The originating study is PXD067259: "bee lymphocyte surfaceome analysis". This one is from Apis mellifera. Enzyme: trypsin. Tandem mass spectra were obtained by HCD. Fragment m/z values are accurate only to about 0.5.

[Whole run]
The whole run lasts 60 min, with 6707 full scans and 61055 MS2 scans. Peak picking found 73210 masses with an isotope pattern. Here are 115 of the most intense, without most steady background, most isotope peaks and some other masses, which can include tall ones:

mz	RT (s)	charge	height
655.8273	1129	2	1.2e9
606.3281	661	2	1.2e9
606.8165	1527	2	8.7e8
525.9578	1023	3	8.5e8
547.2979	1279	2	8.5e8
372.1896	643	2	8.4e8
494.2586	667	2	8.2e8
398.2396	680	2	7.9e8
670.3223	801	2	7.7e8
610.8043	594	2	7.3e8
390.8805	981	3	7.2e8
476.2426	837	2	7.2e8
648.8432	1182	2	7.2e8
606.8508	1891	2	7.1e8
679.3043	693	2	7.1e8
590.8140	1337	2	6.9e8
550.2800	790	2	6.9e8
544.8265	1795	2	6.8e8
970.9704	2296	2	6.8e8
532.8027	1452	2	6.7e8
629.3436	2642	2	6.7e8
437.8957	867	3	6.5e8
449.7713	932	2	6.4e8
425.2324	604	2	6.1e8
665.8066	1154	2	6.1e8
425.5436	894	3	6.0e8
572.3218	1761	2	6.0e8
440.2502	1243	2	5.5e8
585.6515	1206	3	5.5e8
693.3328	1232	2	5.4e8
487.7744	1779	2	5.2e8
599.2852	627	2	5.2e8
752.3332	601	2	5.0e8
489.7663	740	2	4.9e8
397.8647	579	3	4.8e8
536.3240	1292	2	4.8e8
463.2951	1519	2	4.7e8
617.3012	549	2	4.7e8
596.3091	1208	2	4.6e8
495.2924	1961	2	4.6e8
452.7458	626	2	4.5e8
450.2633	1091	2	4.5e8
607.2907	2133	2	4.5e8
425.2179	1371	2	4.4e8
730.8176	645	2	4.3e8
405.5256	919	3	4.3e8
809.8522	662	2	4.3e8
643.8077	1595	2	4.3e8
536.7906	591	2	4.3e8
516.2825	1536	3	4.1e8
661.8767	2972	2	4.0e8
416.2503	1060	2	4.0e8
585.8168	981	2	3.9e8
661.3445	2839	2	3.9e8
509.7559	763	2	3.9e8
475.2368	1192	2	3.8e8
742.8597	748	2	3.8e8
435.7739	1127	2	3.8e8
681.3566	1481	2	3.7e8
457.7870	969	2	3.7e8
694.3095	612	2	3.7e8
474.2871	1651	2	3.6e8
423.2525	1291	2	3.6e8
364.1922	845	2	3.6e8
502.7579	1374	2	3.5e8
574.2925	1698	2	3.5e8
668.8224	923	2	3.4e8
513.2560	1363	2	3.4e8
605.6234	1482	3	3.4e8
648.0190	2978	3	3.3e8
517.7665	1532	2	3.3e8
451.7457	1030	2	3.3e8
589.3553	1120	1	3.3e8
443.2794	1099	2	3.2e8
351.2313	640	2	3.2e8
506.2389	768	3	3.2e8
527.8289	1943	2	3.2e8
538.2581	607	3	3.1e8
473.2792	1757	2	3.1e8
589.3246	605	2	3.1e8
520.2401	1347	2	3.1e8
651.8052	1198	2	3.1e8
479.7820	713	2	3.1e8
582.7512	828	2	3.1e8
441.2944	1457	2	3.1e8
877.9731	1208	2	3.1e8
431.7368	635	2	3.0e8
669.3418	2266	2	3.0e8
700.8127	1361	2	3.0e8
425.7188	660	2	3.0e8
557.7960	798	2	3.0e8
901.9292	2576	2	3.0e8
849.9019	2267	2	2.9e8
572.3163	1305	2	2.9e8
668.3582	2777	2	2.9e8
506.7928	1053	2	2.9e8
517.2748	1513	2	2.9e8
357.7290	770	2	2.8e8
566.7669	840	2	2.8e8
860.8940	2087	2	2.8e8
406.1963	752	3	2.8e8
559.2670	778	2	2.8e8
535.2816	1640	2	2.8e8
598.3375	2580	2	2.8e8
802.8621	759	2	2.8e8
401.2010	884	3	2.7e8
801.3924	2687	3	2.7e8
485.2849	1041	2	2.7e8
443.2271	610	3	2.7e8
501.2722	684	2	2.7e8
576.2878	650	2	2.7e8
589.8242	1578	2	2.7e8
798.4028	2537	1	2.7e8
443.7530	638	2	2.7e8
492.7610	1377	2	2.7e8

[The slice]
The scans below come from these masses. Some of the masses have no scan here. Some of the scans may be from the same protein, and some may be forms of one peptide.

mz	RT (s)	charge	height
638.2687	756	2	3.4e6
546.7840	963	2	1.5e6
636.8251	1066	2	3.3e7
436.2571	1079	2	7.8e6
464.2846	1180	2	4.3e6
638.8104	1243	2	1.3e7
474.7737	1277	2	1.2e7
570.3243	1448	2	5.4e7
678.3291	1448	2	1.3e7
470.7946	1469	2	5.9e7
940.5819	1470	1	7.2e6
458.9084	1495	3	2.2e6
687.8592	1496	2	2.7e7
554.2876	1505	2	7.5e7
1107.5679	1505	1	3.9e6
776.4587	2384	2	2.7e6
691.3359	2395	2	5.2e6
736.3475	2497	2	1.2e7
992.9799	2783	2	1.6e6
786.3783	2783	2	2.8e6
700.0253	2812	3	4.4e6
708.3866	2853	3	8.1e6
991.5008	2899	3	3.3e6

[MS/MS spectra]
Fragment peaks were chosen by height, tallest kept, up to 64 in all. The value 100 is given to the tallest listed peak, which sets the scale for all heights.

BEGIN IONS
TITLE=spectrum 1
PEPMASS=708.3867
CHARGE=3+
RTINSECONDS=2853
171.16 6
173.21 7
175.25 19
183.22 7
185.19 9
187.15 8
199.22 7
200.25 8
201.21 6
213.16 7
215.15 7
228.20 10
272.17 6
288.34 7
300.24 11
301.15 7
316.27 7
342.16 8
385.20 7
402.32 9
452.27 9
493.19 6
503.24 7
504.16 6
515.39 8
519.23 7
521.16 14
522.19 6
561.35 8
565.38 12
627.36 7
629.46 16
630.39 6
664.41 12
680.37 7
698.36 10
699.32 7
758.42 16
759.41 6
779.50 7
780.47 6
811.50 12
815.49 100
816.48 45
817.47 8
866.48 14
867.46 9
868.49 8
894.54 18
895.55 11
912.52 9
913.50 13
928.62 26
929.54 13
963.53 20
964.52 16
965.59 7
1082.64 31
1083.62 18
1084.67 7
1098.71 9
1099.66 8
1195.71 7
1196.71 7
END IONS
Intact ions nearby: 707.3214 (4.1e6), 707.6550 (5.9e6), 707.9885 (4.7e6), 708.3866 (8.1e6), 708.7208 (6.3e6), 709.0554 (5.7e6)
Candidate: SLSDHSALTIGLIGENINIR [99%]
From: Elongation factor Ts, mitochondrial (408352, A0A7M7GU89)
Peak annotations: 175.25 y1; 402.32 y3; 515.39 y4; 629.46 y5; 758.42 y6; 815.49 y7; 928.62 y8; 1098.71 y10; 627.36 b6; 698.36 b7; 811.50 b8; 912.52 b9; 1082.64 b11; 1195.71 b12; 183.22 b2-H2O; 680.37 b7-H2O; 894.54 b9-H2O; 173.21 a2; 630.39 y5+i; 759.41 y6+i; 816.48 y7+i; 895.55 b9-H2O+i; 929.54 y8+i; 1083.62 b11+i; 1099.66 y10+i

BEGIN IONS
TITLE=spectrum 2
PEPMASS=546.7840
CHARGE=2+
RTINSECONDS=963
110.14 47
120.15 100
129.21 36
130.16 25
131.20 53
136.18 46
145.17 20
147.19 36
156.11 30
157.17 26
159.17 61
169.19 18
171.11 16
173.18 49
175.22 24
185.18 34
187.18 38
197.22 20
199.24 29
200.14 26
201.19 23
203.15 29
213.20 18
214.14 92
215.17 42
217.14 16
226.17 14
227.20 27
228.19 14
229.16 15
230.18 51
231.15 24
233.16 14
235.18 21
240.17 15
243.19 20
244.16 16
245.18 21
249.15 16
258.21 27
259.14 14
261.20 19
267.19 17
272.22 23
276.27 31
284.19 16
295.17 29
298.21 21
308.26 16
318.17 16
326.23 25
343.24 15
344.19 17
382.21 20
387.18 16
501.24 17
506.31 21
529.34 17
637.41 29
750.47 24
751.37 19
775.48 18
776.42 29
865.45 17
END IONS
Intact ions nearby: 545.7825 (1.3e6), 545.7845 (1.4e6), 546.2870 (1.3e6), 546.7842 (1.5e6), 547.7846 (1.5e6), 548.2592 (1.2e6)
Candidate: SAALIMTEEK [99%]
From: acetyl-CoA C-acyltransferase (551775, A0A7M7RCD8)
Peak annotations: 147.19 y1; 276.27 y2; 506.31 y4; 637.41 y5; 750.47 y6; 159.17 b2; 230.18 b3; 343.24 b4; 129.21 y1-H2O; 258.21 y2-H2O; 131.20 a2

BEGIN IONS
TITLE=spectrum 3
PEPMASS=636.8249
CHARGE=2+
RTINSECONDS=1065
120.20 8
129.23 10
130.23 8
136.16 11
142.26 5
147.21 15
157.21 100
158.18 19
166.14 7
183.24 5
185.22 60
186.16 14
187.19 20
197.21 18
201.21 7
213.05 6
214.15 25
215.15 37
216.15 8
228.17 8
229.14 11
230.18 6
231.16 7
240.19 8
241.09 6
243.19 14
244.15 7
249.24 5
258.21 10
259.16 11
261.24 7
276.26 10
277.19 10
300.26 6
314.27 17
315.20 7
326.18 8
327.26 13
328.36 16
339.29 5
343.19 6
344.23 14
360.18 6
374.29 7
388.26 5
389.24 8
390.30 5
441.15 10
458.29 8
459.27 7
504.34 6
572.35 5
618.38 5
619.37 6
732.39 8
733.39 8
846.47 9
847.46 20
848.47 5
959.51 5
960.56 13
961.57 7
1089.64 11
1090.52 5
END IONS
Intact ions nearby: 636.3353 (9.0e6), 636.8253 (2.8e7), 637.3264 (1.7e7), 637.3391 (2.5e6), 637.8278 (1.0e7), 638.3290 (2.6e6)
Candidate: ALELNNNDIEK [99%]
From: Elongation factor Ts, mitochondrial (408352, A0A7M7GU89)
Peak annotations: 147.21 y1; 276.26 y2; 389.24 y3; 504.34 y4; 618.38 y5; 732.39 y6; 846.47 y7; 959.51 y8; 185.22 b2; 314.27 b3; 129.23 y1-H2O; 258.21 y2-H2O; 259.16 y2-NH3; 157.21 a2

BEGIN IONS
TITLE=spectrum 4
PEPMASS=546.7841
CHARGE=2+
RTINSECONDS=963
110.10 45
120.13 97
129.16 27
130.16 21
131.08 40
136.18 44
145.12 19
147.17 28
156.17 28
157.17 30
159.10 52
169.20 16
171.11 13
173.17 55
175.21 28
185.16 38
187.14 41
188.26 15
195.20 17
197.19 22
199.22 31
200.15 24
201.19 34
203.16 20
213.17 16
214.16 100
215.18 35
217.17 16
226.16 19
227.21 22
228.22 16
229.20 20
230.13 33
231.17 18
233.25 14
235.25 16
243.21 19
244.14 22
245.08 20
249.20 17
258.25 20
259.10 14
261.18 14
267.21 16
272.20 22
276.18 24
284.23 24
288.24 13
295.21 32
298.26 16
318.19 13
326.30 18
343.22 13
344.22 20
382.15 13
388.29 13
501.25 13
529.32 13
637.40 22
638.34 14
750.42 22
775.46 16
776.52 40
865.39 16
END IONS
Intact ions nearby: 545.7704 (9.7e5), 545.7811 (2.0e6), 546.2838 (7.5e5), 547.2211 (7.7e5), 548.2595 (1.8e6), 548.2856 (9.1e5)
Same precursor as scan 2 and at about the same time. Recurring here: that scan's b2, b3, b4, y1, y2, y5 and y6.
Candidate: SAALIMTEEK [85%]
From: acetyl-CoA C-acyltransferase (551775, A0A7M7RCD8)
Peak annotations: 147.17 y1; 276.18 y2; 637.40 y5; 750.42 y6; 159.10 b2; 230.13 b3; 343.22 b4; 129.16 y1-H2O; 131.08 a2

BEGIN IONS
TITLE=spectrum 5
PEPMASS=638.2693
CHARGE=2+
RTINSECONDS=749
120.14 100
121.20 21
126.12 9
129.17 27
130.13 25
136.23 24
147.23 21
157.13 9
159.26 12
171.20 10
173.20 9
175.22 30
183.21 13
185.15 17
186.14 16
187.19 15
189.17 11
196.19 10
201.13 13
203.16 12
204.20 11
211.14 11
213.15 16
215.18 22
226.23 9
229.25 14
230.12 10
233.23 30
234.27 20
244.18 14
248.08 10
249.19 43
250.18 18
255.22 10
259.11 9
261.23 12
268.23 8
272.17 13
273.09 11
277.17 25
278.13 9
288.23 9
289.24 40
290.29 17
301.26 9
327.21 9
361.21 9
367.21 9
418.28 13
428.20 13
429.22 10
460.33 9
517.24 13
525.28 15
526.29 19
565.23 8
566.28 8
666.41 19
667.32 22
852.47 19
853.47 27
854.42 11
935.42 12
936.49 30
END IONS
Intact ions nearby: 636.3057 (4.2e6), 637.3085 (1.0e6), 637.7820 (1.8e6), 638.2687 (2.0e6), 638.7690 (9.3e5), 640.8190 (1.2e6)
Candidate: FEM(ox)GETFENR [99%]
From: Elongation factor Ts, mitochondrial (408352, A0A7M7GU89)
Peak annotations: 175.22 y1; 289.24 y2; 418.28 y3; 666.41 y5; 852.47 y7; 277.17 b2; 272.17 y2-NH3; 259.11 b2-H2O; 249.19 a2; 565.23 y4 or y9^2

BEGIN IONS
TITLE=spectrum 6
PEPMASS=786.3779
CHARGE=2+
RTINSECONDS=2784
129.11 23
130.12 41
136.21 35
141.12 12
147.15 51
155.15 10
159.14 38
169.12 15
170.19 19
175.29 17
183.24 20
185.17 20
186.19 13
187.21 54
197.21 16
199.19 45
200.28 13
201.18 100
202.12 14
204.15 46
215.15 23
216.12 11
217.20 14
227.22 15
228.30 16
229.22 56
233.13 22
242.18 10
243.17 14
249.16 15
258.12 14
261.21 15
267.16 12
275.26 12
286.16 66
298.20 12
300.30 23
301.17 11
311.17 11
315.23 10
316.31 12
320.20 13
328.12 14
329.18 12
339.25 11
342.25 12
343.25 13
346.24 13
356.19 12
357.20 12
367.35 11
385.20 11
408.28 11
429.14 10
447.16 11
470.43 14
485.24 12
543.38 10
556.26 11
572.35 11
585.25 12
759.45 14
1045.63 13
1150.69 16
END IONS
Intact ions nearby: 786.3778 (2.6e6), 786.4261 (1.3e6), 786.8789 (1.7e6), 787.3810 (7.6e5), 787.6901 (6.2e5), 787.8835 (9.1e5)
Candidate: DIGVWEIHEAFAGQ [99%]
From: acetyl-CoA C-acyltransferase (551775, A0A7M7RCD8)
Peak annotations: 147.15 y1; 204.15 y2; 275.26 y3; 759.45 y7; 229.22 b2; 286.16 b3; 385.20 b4; 1150.69 b10; 129.11 y1-H2O; 130.12 y1-NH3; 367.35 b4-H2O; 201.18 a2; 543.38 a5; 258.12 a3 or y3-NH3; 159.14 immonium W

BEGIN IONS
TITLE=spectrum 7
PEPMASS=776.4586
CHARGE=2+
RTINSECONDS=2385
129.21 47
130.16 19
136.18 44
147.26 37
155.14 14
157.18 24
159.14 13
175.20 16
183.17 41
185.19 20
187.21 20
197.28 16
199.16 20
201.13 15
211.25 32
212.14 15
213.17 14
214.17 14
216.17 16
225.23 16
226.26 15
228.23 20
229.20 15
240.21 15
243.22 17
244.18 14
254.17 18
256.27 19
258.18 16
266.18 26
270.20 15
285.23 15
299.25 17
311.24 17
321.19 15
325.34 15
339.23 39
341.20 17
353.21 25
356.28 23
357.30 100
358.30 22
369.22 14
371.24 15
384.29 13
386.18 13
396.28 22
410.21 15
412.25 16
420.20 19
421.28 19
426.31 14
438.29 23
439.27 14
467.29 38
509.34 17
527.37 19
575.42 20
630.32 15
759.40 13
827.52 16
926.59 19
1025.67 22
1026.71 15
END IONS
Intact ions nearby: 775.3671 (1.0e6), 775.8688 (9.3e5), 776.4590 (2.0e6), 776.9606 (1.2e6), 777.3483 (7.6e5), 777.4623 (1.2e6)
Candidate: GVVGTIVVNGEGIPIK [99%]
From: Dynein light chain roadblock (726176, A0A7M7IH63)
Peak annotations: 147.26 y1; 357.30 y3; 827.52 y8; 926.59 y9; 157.18 b2; 256.27 b3; 243.22 y2-NH3; 339.23 y3-H2O; 396.28 b5-H2O; 509.34 b6-H2O; 129.21 a2; 228.23 a3; 285.23 a4; 527.37 y5 or b6; 1025.67 y10 or b11; 358.30 y3+i

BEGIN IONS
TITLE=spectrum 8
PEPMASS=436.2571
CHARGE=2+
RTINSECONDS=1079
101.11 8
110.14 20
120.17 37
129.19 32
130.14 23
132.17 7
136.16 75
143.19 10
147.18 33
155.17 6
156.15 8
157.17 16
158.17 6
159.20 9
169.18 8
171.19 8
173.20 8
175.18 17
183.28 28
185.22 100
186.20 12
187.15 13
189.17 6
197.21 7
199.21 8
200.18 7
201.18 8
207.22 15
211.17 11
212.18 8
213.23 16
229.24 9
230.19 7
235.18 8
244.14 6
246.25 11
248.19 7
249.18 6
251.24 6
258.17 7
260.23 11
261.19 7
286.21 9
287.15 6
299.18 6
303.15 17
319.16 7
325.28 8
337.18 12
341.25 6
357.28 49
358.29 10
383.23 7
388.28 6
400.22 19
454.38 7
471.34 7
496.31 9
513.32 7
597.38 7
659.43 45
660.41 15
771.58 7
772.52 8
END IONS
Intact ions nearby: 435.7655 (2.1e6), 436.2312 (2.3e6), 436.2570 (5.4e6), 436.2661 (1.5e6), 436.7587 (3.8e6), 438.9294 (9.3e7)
Candidate: VIGMNPIK [99%]
From: Elongation factor Ts, mitochondrial (408352, A0A7M7GU89)
Peak annotations: 147.18 y1; 260.23 y2; 357.28 y3; 471.34 y4; 659.43 y6; 772.52 y7; 213.23 b2; 129.19 y1-H2O; 454.38 y4-NH3; 383.23 b4-H2O; 185.22 a2; 358.29 y3+i; 660.41 y6+i

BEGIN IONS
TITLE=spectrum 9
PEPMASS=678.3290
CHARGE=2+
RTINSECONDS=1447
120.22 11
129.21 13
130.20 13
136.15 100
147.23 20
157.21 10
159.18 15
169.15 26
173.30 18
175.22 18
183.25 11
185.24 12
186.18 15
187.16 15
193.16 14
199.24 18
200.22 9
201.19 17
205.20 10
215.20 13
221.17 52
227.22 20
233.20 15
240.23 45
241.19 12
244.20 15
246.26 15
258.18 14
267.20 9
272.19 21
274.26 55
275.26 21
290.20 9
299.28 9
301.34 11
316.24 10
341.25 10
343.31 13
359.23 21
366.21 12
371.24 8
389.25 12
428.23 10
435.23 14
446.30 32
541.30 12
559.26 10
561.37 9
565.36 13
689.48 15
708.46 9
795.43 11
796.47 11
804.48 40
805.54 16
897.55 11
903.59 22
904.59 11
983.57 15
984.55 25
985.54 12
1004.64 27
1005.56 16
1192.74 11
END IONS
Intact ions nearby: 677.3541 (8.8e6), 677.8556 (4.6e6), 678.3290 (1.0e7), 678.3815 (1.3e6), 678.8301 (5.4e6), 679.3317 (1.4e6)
Candidate: YGMTVDQDSLVK [99%]
From: Elongation factor Ts, mitochondrial (408352, A0A7M7GU89)
Peak annotations: 147.23 y1; 246.26 y2; 359.23 y3; 446.30 y4; 561.37 y5; 689.48 y6; 804.48 y7; 903.59 y8; 1004.64 y9; 1192.74 y11; 221.17 b2; 795.43 b7; 129.21 y1-H2O; 130.20 y1-NH3; 341.25 y3-H2O; 435.23 b4-H2O; 193.16 a2; 805.54 y7+i; 904.59 y8+i; 1005.56 y9+i

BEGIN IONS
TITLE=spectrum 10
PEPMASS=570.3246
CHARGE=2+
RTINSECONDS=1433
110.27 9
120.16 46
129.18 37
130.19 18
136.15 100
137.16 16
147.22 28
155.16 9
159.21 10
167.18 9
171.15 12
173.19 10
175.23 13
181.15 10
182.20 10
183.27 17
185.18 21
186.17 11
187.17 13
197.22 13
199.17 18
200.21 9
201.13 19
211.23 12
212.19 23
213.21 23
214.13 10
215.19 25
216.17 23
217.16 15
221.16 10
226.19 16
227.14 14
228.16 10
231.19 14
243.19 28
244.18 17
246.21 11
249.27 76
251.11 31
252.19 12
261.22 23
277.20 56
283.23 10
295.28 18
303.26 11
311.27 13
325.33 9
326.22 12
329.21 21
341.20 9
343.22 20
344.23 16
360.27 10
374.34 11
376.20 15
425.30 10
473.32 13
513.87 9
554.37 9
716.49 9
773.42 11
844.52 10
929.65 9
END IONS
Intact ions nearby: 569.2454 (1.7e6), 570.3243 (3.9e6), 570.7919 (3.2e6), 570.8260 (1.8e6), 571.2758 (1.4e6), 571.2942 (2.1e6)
Candidate: IPNVNEVINK [90%]
From: acetyl-CoA C-acyltransferase (551775, A0A7M7RCD8)
Peak annotations: 147.22 y1; 261.22 y2; 374.34 y3; 473.32 y4; 716.49 y6; 929.65 y8; 513.87 y9^2; 211.23 b2; 325.33 b3; 129.18 y1-H2O; 243.19 y2-H2O; 183.27 a2

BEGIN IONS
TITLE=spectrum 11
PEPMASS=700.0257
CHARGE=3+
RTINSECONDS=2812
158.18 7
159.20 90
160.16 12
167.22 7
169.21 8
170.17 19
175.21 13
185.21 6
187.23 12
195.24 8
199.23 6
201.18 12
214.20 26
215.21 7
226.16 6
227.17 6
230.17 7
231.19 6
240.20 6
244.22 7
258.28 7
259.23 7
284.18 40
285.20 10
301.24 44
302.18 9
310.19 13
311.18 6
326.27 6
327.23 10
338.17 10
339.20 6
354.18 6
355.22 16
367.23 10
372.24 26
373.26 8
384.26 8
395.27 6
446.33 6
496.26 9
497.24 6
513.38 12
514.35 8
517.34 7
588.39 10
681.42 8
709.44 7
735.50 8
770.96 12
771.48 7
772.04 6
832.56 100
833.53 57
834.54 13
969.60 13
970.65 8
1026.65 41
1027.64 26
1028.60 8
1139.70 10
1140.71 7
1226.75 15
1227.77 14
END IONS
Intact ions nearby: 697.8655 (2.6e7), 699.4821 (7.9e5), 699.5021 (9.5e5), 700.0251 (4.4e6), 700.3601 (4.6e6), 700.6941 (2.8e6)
Candidate: WNAWGGSLSIGHPFAATGIR [99%]
From: acetyl-CoA C-acyltransferase (551775, A0A7M7RCD8)
Peak annotations: 175.21 y1; 446.33 y4; 517.34 y5; 259.23 y5^2; 588.39 y6; 735.50 y7; 832.56 y8; 969.60 y9; 1026.65 y10; 1139.70 y11; 1226.75 y12; 770.96 y16^2; 301.24 b2; 372.24 b3; 158.18 y1-NH3; 327.23 y3-H2O; 284.18 b2-NH3; 354.18 b3-H2O; 355.22 b3-NH3; 159.20 immonium W; 373.26 b3+i; 833.53 y8+i; 970.65 y9+i; 1027.64 y10+i; 1140.71 y11+i; 1227.77 y12+i

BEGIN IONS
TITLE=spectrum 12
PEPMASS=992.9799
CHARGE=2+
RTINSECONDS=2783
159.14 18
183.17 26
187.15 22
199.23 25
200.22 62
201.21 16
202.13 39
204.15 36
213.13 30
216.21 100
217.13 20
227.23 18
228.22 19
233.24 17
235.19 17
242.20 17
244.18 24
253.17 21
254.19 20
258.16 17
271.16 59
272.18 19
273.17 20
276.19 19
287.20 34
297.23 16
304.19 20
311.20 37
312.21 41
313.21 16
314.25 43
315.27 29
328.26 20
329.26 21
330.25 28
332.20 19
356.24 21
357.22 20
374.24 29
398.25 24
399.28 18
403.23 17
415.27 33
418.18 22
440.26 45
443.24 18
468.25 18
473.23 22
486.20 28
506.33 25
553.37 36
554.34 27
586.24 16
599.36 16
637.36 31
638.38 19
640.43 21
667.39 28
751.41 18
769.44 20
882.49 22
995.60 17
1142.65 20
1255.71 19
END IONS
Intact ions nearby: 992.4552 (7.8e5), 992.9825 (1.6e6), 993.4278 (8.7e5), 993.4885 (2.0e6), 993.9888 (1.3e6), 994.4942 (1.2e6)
Relative to scan 2, the neutral mass is about 892.39 Da heavier. Shared peaks include scan 2's y2, y4 and y5.
Candidate: NSSFLTDGASAALIMTEEK [60%]
From: acetyl-CoA C-acyltransferase (551775, A0A7M7RCD8), if the peptide is right
Peak annotations: 276.19 y2; 506.33 y4; 637.36 y5; 202.13 b2; 258.16 y2-H2O; 271.16 b3-H2O; 418.18 b4-H2O

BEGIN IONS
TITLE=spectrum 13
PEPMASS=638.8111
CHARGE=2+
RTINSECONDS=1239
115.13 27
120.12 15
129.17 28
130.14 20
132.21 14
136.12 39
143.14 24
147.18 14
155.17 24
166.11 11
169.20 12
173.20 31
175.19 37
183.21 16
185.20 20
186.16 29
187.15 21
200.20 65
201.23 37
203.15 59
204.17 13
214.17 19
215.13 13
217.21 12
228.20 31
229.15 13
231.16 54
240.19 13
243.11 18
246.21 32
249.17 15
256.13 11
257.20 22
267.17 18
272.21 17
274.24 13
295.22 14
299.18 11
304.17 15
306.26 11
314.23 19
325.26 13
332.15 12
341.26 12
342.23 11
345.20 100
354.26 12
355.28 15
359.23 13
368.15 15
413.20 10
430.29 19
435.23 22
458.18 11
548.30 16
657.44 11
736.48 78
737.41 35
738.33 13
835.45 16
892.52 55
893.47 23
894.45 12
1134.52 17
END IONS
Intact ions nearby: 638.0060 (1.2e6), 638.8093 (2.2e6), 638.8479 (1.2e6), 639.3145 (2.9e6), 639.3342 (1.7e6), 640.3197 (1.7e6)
Candidate: AAGGQGVGMIMER [99%]
From: acetyl-CoA C-acyltransferase (551775, A0A7M7RCD8)
Peak annotations: 175.19 y1; 304.17 y2; 435.23 y3; 548.30 y4; 736.48 y6; 835.45 y7; 892.52 y8; 1134.52 y11; 143.14 b2; 200.20 b3; 257.20 b4; 368.15 b5-NH3; 115.13 a2; 737.41 y6+i; 893.47 y8+i

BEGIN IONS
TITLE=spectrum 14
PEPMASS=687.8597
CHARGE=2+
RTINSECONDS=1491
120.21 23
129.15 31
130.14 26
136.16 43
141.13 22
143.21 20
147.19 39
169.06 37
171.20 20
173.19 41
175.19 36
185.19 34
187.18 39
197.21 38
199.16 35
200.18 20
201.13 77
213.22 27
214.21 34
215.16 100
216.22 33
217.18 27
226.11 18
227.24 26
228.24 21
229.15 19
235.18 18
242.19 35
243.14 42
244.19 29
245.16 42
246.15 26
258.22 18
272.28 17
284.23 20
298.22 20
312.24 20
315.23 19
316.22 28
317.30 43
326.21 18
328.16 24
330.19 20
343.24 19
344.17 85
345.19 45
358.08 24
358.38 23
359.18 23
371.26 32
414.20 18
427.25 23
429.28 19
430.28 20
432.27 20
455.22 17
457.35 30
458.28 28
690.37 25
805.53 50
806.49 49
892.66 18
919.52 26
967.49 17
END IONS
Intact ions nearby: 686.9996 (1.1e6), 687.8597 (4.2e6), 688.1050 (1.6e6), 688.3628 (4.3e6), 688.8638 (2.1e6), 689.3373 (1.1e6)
Candidate: VDELISSAQDAVK [99%]
From: Receptor expression-enhancing protein (551678, A0A7M7GJZ1)
Peak annotations: 147.19 y1; 317.30 y3; 432.27 y4; 805.53 y8; 215.16 b2; 344.17 b3; 457.35 b4; 129.15 y1-H2O; 197.21 b2-H2O; 326.21 b3-H2O; 187.18 a2; 316.22 a3; 429.28 a4

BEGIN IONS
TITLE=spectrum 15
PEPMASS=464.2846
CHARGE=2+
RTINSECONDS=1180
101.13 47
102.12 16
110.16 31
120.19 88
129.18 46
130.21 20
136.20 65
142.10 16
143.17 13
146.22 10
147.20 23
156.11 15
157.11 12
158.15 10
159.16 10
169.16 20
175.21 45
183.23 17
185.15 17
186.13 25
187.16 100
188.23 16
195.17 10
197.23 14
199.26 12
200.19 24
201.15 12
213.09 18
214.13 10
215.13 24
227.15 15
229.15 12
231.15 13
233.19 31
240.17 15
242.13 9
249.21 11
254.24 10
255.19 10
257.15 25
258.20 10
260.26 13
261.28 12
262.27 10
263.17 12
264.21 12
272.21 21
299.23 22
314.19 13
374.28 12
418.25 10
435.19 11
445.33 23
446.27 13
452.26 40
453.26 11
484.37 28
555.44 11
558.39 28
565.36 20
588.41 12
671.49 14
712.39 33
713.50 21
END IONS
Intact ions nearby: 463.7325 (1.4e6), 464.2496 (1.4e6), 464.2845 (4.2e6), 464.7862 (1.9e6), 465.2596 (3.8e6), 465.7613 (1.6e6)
Candidate: AGQILANLK [99%]
From: acetyl-CoA C-acyltransferase (551775, A0A7M7RCD8)
Peak annotations: 147.20 y1; 260.26 y2; 374.28 y3; 445.33 y4; 558.39 y5; 671.49 y6; 257.15 b3; 240.17 b3-NH3; 101.13 a2; 229.15 a3; 129.18 b2 or y1-H2O

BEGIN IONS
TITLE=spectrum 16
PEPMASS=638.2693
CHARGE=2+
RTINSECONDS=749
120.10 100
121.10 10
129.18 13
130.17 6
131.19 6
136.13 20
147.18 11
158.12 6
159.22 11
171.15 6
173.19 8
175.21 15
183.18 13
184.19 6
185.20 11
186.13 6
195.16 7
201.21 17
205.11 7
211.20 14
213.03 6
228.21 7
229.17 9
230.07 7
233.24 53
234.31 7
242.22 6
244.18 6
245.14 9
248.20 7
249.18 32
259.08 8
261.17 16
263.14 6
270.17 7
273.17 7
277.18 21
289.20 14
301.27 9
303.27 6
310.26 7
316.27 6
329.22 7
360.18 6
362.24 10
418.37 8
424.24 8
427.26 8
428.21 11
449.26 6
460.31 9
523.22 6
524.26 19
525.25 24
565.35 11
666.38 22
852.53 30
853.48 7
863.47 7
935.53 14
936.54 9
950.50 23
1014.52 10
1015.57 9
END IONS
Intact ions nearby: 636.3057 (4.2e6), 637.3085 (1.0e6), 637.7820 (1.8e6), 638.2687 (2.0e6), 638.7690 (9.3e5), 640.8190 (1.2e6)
The same precursor as scan 5 and at about the same time. The peaks in common include scan 5's b2, y1, y2, y3, y5 and y7.
Candidate: FEM(ox)GETFENR [99%]
From: Elongation factor Ts, mitochondrial (408352, A0A7M7GU89)
Peak annotations: 175.21 y1; 289.20 y2; 418.37 y3; 565.35 y4; 666.38 y5; 852.53 y7; 277.18 b2; 424.24 b3; 158.12 y1-NH3; 259.08 b2-H2O; 249.18 a2; 853.48 y7+i

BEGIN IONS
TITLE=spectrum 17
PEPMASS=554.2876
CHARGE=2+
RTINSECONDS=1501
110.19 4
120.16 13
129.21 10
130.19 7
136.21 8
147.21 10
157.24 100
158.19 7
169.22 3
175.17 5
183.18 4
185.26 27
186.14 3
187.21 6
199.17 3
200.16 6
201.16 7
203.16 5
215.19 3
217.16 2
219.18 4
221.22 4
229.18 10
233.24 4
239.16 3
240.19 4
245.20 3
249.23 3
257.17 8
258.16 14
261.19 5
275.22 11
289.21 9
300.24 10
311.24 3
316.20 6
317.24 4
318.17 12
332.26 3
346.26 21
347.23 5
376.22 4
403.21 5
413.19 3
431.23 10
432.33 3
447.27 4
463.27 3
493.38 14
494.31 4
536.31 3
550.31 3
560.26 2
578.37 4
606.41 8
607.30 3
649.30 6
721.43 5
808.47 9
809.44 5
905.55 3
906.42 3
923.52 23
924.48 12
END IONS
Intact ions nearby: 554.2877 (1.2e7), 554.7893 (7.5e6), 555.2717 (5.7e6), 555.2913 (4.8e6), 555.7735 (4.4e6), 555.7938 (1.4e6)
Candidate: ALDSDLFAQK [99%]
From: acetyl-CoA C-acyltransferase (551775, A0A7M7RCD8)
Peak annotations: 147.21 y1; 275.22 y2; 346.26 y3; 493.38 y4; 606.41 y5; 721.43 y6; 808.47 y7; 923.52 y8; 185.26 b2; 300.24 b3; 129.21 y1-H2O; 257.17 y2-H2O; 258.16 y2-NH3; 905.55 y8-H2O; 157.24 a2; 120.16 immonium F; 494.31 y4+i; 607.30 y5+i; 809.44 y7+i; 924.48 y8+i

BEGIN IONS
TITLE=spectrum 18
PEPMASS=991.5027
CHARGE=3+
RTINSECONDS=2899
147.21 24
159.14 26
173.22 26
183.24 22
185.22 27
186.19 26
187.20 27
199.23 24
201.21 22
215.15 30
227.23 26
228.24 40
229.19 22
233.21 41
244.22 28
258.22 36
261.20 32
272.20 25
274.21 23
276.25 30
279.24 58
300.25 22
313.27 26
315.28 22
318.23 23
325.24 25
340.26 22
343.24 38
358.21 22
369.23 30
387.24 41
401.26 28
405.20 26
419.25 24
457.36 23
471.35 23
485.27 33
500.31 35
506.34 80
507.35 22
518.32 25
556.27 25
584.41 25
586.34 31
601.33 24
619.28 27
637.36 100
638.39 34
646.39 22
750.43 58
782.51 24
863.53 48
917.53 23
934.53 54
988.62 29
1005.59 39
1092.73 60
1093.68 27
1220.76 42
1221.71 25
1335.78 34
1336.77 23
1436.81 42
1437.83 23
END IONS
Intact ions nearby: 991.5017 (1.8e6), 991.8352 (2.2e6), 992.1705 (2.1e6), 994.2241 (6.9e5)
Relative to scan 4, the neutral mass is about 1879.93 Da heavier. Recurring here: scan 4's y1, y2, y5 and y6.
Candidate: VKPYGTVTAANSSFLTDGASAALIMTEEK [99%]
From: acetyl-CoA C-acyltransferase (551775, A0A7M7RCD8)
Peak annotations: 147.21 y1; 276.25 y2; 405.20 y3; 506.34 y4; 637.36 y5; 750.43 y6; 863.53 y7; 934.53 y8; 1005.59 y9; 1092.73 y10; 1220.76 y12; 1335.78 y13; 1436.81 y14; 228.24 b2; 325.24 b3; 646.39 b6; 988.62 b10; 258.22 y2-H2O; 387.24 y3-H2O; 619.28 y5-H2O; 471.35 b4-NH3; 917.53 b9 or y8-NH3; 507.35 y4+i; 638.39 y5+i; 1093.68 y10+i; 1221.71 y12+i; 1336.77 y13+i; 1437.83 y14+i

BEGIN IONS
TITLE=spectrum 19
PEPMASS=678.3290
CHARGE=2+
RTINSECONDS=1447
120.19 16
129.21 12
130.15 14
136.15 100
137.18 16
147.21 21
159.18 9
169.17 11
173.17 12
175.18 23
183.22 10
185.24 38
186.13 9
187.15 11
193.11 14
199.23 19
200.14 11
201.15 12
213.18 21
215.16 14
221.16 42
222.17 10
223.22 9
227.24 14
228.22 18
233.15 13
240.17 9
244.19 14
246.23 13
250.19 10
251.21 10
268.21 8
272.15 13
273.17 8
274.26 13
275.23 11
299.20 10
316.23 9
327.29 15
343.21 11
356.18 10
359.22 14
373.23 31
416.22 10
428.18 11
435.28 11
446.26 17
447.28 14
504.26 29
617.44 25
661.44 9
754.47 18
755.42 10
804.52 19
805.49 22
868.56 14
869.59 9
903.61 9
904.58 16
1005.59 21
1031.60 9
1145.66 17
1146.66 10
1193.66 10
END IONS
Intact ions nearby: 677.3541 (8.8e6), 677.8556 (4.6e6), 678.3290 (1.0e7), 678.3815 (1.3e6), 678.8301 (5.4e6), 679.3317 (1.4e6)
Same precursor as scan 9 and at about the same time. Recurring here: scan 9's b2, y1, y2, y3, y4, y7 and y8.
Candidate: YGMTVDQDSLVK [99%]
From: Elongation factor Ts, mitochondrial (408352, A0A7M7GU89)
Peak annotations: 147.21 y1; 246.23 y2; 359.22 y3; 446.26 y4; 804.52 y7; 903.61 y8; 221.16 b2; 129.21 y1-H2O; 130.15 y1-NH3; 228.22 y2-H2O; 435.28 b4-H2O; 193.11 a2

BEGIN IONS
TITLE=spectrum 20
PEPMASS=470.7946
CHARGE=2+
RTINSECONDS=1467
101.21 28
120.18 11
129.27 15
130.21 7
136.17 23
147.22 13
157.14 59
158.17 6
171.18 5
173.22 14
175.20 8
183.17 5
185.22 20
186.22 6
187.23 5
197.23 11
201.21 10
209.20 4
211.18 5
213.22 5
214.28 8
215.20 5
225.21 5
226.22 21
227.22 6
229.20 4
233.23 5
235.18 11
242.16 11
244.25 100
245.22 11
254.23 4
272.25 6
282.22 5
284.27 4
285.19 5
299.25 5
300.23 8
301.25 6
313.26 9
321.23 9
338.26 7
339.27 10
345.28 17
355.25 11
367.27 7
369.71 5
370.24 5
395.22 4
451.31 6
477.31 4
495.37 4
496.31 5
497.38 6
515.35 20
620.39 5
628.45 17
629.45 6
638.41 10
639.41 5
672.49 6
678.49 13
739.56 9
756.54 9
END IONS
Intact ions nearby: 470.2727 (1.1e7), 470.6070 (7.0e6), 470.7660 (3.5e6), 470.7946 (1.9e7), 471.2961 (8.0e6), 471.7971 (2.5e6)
Candidate: ALQLGLTPK [99%]
From: acetyl-CoA C-acyltransferase (551775, A0A7M7RCD8)
Peak annotations: 147.22 y1; 244.25 y2; 345.28 y3; 515.35 y5; 628.45 y6; 756.54 y7; 185.22 b2; 313.26 b3; 226.22 y2-H2O; 497.38 y5-H2O; 157.14 a2; 285.19 a3; 629.45 y6+i

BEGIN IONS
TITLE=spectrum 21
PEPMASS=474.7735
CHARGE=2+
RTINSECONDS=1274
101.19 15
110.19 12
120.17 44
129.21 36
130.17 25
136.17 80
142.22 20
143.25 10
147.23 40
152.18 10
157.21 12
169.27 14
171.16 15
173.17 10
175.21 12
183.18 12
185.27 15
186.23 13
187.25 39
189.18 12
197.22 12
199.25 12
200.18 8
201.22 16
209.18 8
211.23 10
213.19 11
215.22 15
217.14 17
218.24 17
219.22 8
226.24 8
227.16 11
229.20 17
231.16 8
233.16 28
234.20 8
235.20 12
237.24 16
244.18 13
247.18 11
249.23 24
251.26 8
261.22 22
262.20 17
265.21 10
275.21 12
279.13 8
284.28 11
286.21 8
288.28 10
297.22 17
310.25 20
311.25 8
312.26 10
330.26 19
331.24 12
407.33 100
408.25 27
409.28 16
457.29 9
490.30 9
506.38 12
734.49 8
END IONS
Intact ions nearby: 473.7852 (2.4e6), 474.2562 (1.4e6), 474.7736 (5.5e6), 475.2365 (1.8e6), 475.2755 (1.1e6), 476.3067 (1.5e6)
Candidate: LTDIVPYK [99%]
From: acetyl-CoA C-acyltransferase (551775, A0A7M7RCD8)
Peak annotations: 147.23 y1; 310.25 y2; 407.33 y3; 506.38 y4; 734.49 y6; 215.22 b2; 330.26 b3; 129.21 y1-H2O; 197.22 b2-H2O; 312.26 b3-H2O; 187.25 a2; 136.17 immonium Y; 408.25 y3+i

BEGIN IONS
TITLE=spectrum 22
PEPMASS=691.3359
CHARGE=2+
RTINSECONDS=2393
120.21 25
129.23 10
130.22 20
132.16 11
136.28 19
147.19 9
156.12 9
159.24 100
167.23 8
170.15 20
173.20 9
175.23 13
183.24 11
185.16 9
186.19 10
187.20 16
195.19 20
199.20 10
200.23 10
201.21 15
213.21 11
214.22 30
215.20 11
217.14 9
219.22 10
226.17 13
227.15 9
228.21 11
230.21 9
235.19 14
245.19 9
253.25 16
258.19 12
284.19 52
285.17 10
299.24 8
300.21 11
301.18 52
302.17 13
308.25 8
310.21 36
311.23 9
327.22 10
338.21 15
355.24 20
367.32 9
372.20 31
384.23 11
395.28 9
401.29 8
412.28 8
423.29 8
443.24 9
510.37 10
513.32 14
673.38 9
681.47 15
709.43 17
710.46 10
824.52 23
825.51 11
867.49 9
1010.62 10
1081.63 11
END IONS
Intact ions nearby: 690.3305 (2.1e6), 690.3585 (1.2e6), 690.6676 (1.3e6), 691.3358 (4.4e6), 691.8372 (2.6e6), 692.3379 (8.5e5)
Relative to scan 11, this peptide measures about 716.40 Da lighter. Recurring here: scan 11's b2 and b3. Moved by the same mass: scan 11's y9 to 253.25 (y2 here), y10 to 310.21 (y3 here), y11 to 423.29 (y4 here), y12 to 510.37 (y5 here).
Candidate: WNAWGGSLSIGHP [99%]
From: acetyl-CoA C-acyltransferase (551775, A0A7M7RCD8)
Peak annotations: 253.25 y2; 310.21 y3; 423.29 y4; 510.37 y5; 710.46 y7; 384.23 y8^2; 824.52 y9; 1010.62 y10; 1081.63 y11; 301.18 b2; 372.20 b3; 235.19 y2-H2O; 284.19 b2-NH3; 355.24 b3-NH3; 825.51 y9+i

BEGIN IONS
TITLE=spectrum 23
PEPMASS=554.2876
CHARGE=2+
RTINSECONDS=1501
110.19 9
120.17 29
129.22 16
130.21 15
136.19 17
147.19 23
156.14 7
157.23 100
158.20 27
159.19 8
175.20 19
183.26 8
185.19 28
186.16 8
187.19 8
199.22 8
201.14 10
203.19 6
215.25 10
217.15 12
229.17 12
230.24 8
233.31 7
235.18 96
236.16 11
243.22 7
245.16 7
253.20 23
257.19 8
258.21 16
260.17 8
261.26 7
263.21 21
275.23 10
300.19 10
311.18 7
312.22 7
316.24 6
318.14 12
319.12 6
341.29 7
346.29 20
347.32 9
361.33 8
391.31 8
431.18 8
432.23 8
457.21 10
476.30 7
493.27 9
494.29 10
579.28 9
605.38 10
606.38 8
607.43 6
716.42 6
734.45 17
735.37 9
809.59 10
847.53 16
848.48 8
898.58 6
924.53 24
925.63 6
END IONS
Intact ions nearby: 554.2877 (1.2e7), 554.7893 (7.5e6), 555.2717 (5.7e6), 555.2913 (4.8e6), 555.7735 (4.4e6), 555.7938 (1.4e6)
The same precursor as scan 17 and at about the same time. Recurring here: that scan's b2, b3, y1, y2, y3 and y4.
Candidate: ALDSDLFAQK [99%]
From: acetyl-CoA C-acyltransferase (551775, A0A7M7RCD8)
Peak annotations: 147.19 y1; 275.23 y2; 346.29 y3; 493.27 y4; 361.33 y6^2; 185.19 b2; 300.19 b3; 257.19 y2-H2O; 258.21 y2-NH3; 476.30 y4-NH3; 157.23 a2; 734.45 a7; 120.17 immonium F

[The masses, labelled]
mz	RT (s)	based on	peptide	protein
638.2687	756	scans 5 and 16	FEM(ox)GETFENR	Elongation factor Ts, mitochondrial (A0A7M7GU89)
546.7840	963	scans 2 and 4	SAALIMTEEK	acetyl-CoA C-acyltransferase (A0A7M7RCD8)
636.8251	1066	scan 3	ALELNNNDIEK	Elongation factor Ts, mitochondrial (A0A7M7GU89)
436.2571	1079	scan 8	VIGMNPIK	Elongation factor Ts, mitochondrial (A0A7M7GU89)
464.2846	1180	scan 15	AGQILANLK	acetyl-CoA C-acyltransferase (A0A7M7RCD8)
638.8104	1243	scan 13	AAGGQGVGMIMER	acetyl-CoA C-acyltransferase (A0A7M7RCD8)
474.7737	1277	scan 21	LTDIVPYK	acetyl-CoA C-acyltransferase (A0A7M7RCD8)
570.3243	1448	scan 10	IPNVNEVINK	acetyl-CoA C-acyltransferase (A0A7M7RCD8)
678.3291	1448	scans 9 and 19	YGMTVDQDSLVK	Elongation factor Ts, mitochondrial (A0A7M7GU89)
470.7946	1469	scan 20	ALQLGLTPK	acetyl-CoA C-acyltransferase (A0A7M7RCD8)
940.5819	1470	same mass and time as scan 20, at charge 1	ALQLGLTPK	acetyl-CoA C-acyltransferase (A0A7M7RCD8)
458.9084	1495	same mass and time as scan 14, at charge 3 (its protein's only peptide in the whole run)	VDELISSAQDAVK	Receptor expression-enhancing protein (A0A7M7GJZ1) (rests on one peptide)
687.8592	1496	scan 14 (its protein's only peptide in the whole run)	VDELISSAQDAVK	Receptor expression-enhancing protein (A0A7M7GJZ1) (rests on one peptide)
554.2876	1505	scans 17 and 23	ALDSDLFAQK	acetyl-CoA C-acyltransferase (A0A7M7RCD8)
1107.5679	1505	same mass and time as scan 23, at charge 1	ALDSDLFAQK	acetyl-CoA C-acyltransferase (A0A7M7RCD8)
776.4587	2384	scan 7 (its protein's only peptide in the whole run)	GVVGTIVVNGEGIPIK	Dynein light chain roadblock (A0A7M7IH63) (rests on one peptide)
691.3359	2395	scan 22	WNAWGGSLSIGHP	acetyl-CoA C-acyltransferase (A0A7M7RCD8)
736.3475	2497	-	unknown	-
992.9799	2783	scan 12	NSSFLTDGASAALIMTEEK (uncertain)	acetyl-CoA C-acyltransferase (A0A7M7RCD8), if the peptide is right
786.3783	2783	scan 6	DIGVWEIHEAFAGQ	acetyl-CoA C-acyltransferase (A0A7M7RCD8)
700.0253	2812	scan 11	WNAWGGSLSIGHPFAATGIR	acetyl-CoA C-acyltransferase (A0A7M7RCD8)
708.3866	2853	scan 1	SLSDHSALTIGLIGENINIR	Elongation factor Ts, mitochondrial (A0A7M7GU89)
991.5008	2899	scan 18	VKPYGTVTAANSSFLTDGASAALIMTEEK	acetyl-CoA C-acyltransferase (A0A7M7RCD8)

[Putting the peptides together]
- Scans 1, 3, 5, 8, 9, 16 and 19: 5 peptides of Elongation factor Ts, mitochondrial (408352, A0A7M7GU89). These scans cover residues 42-52, 123-134, 153-172, 227-234 and 283-292 of its 302 residues.
- Scans 2, 4, 6, 10, 11, 13, 15, 17, 18, 20, 21, 22 and 23: 11 peptides of acetyl-CoA C-acyltransferase (551775, A0A7M7RCD8). These scans cover residues 249-266, 286-323, 361-390, 406-425 and 448-460 of its 466 residues. Scan 12 may belong here too.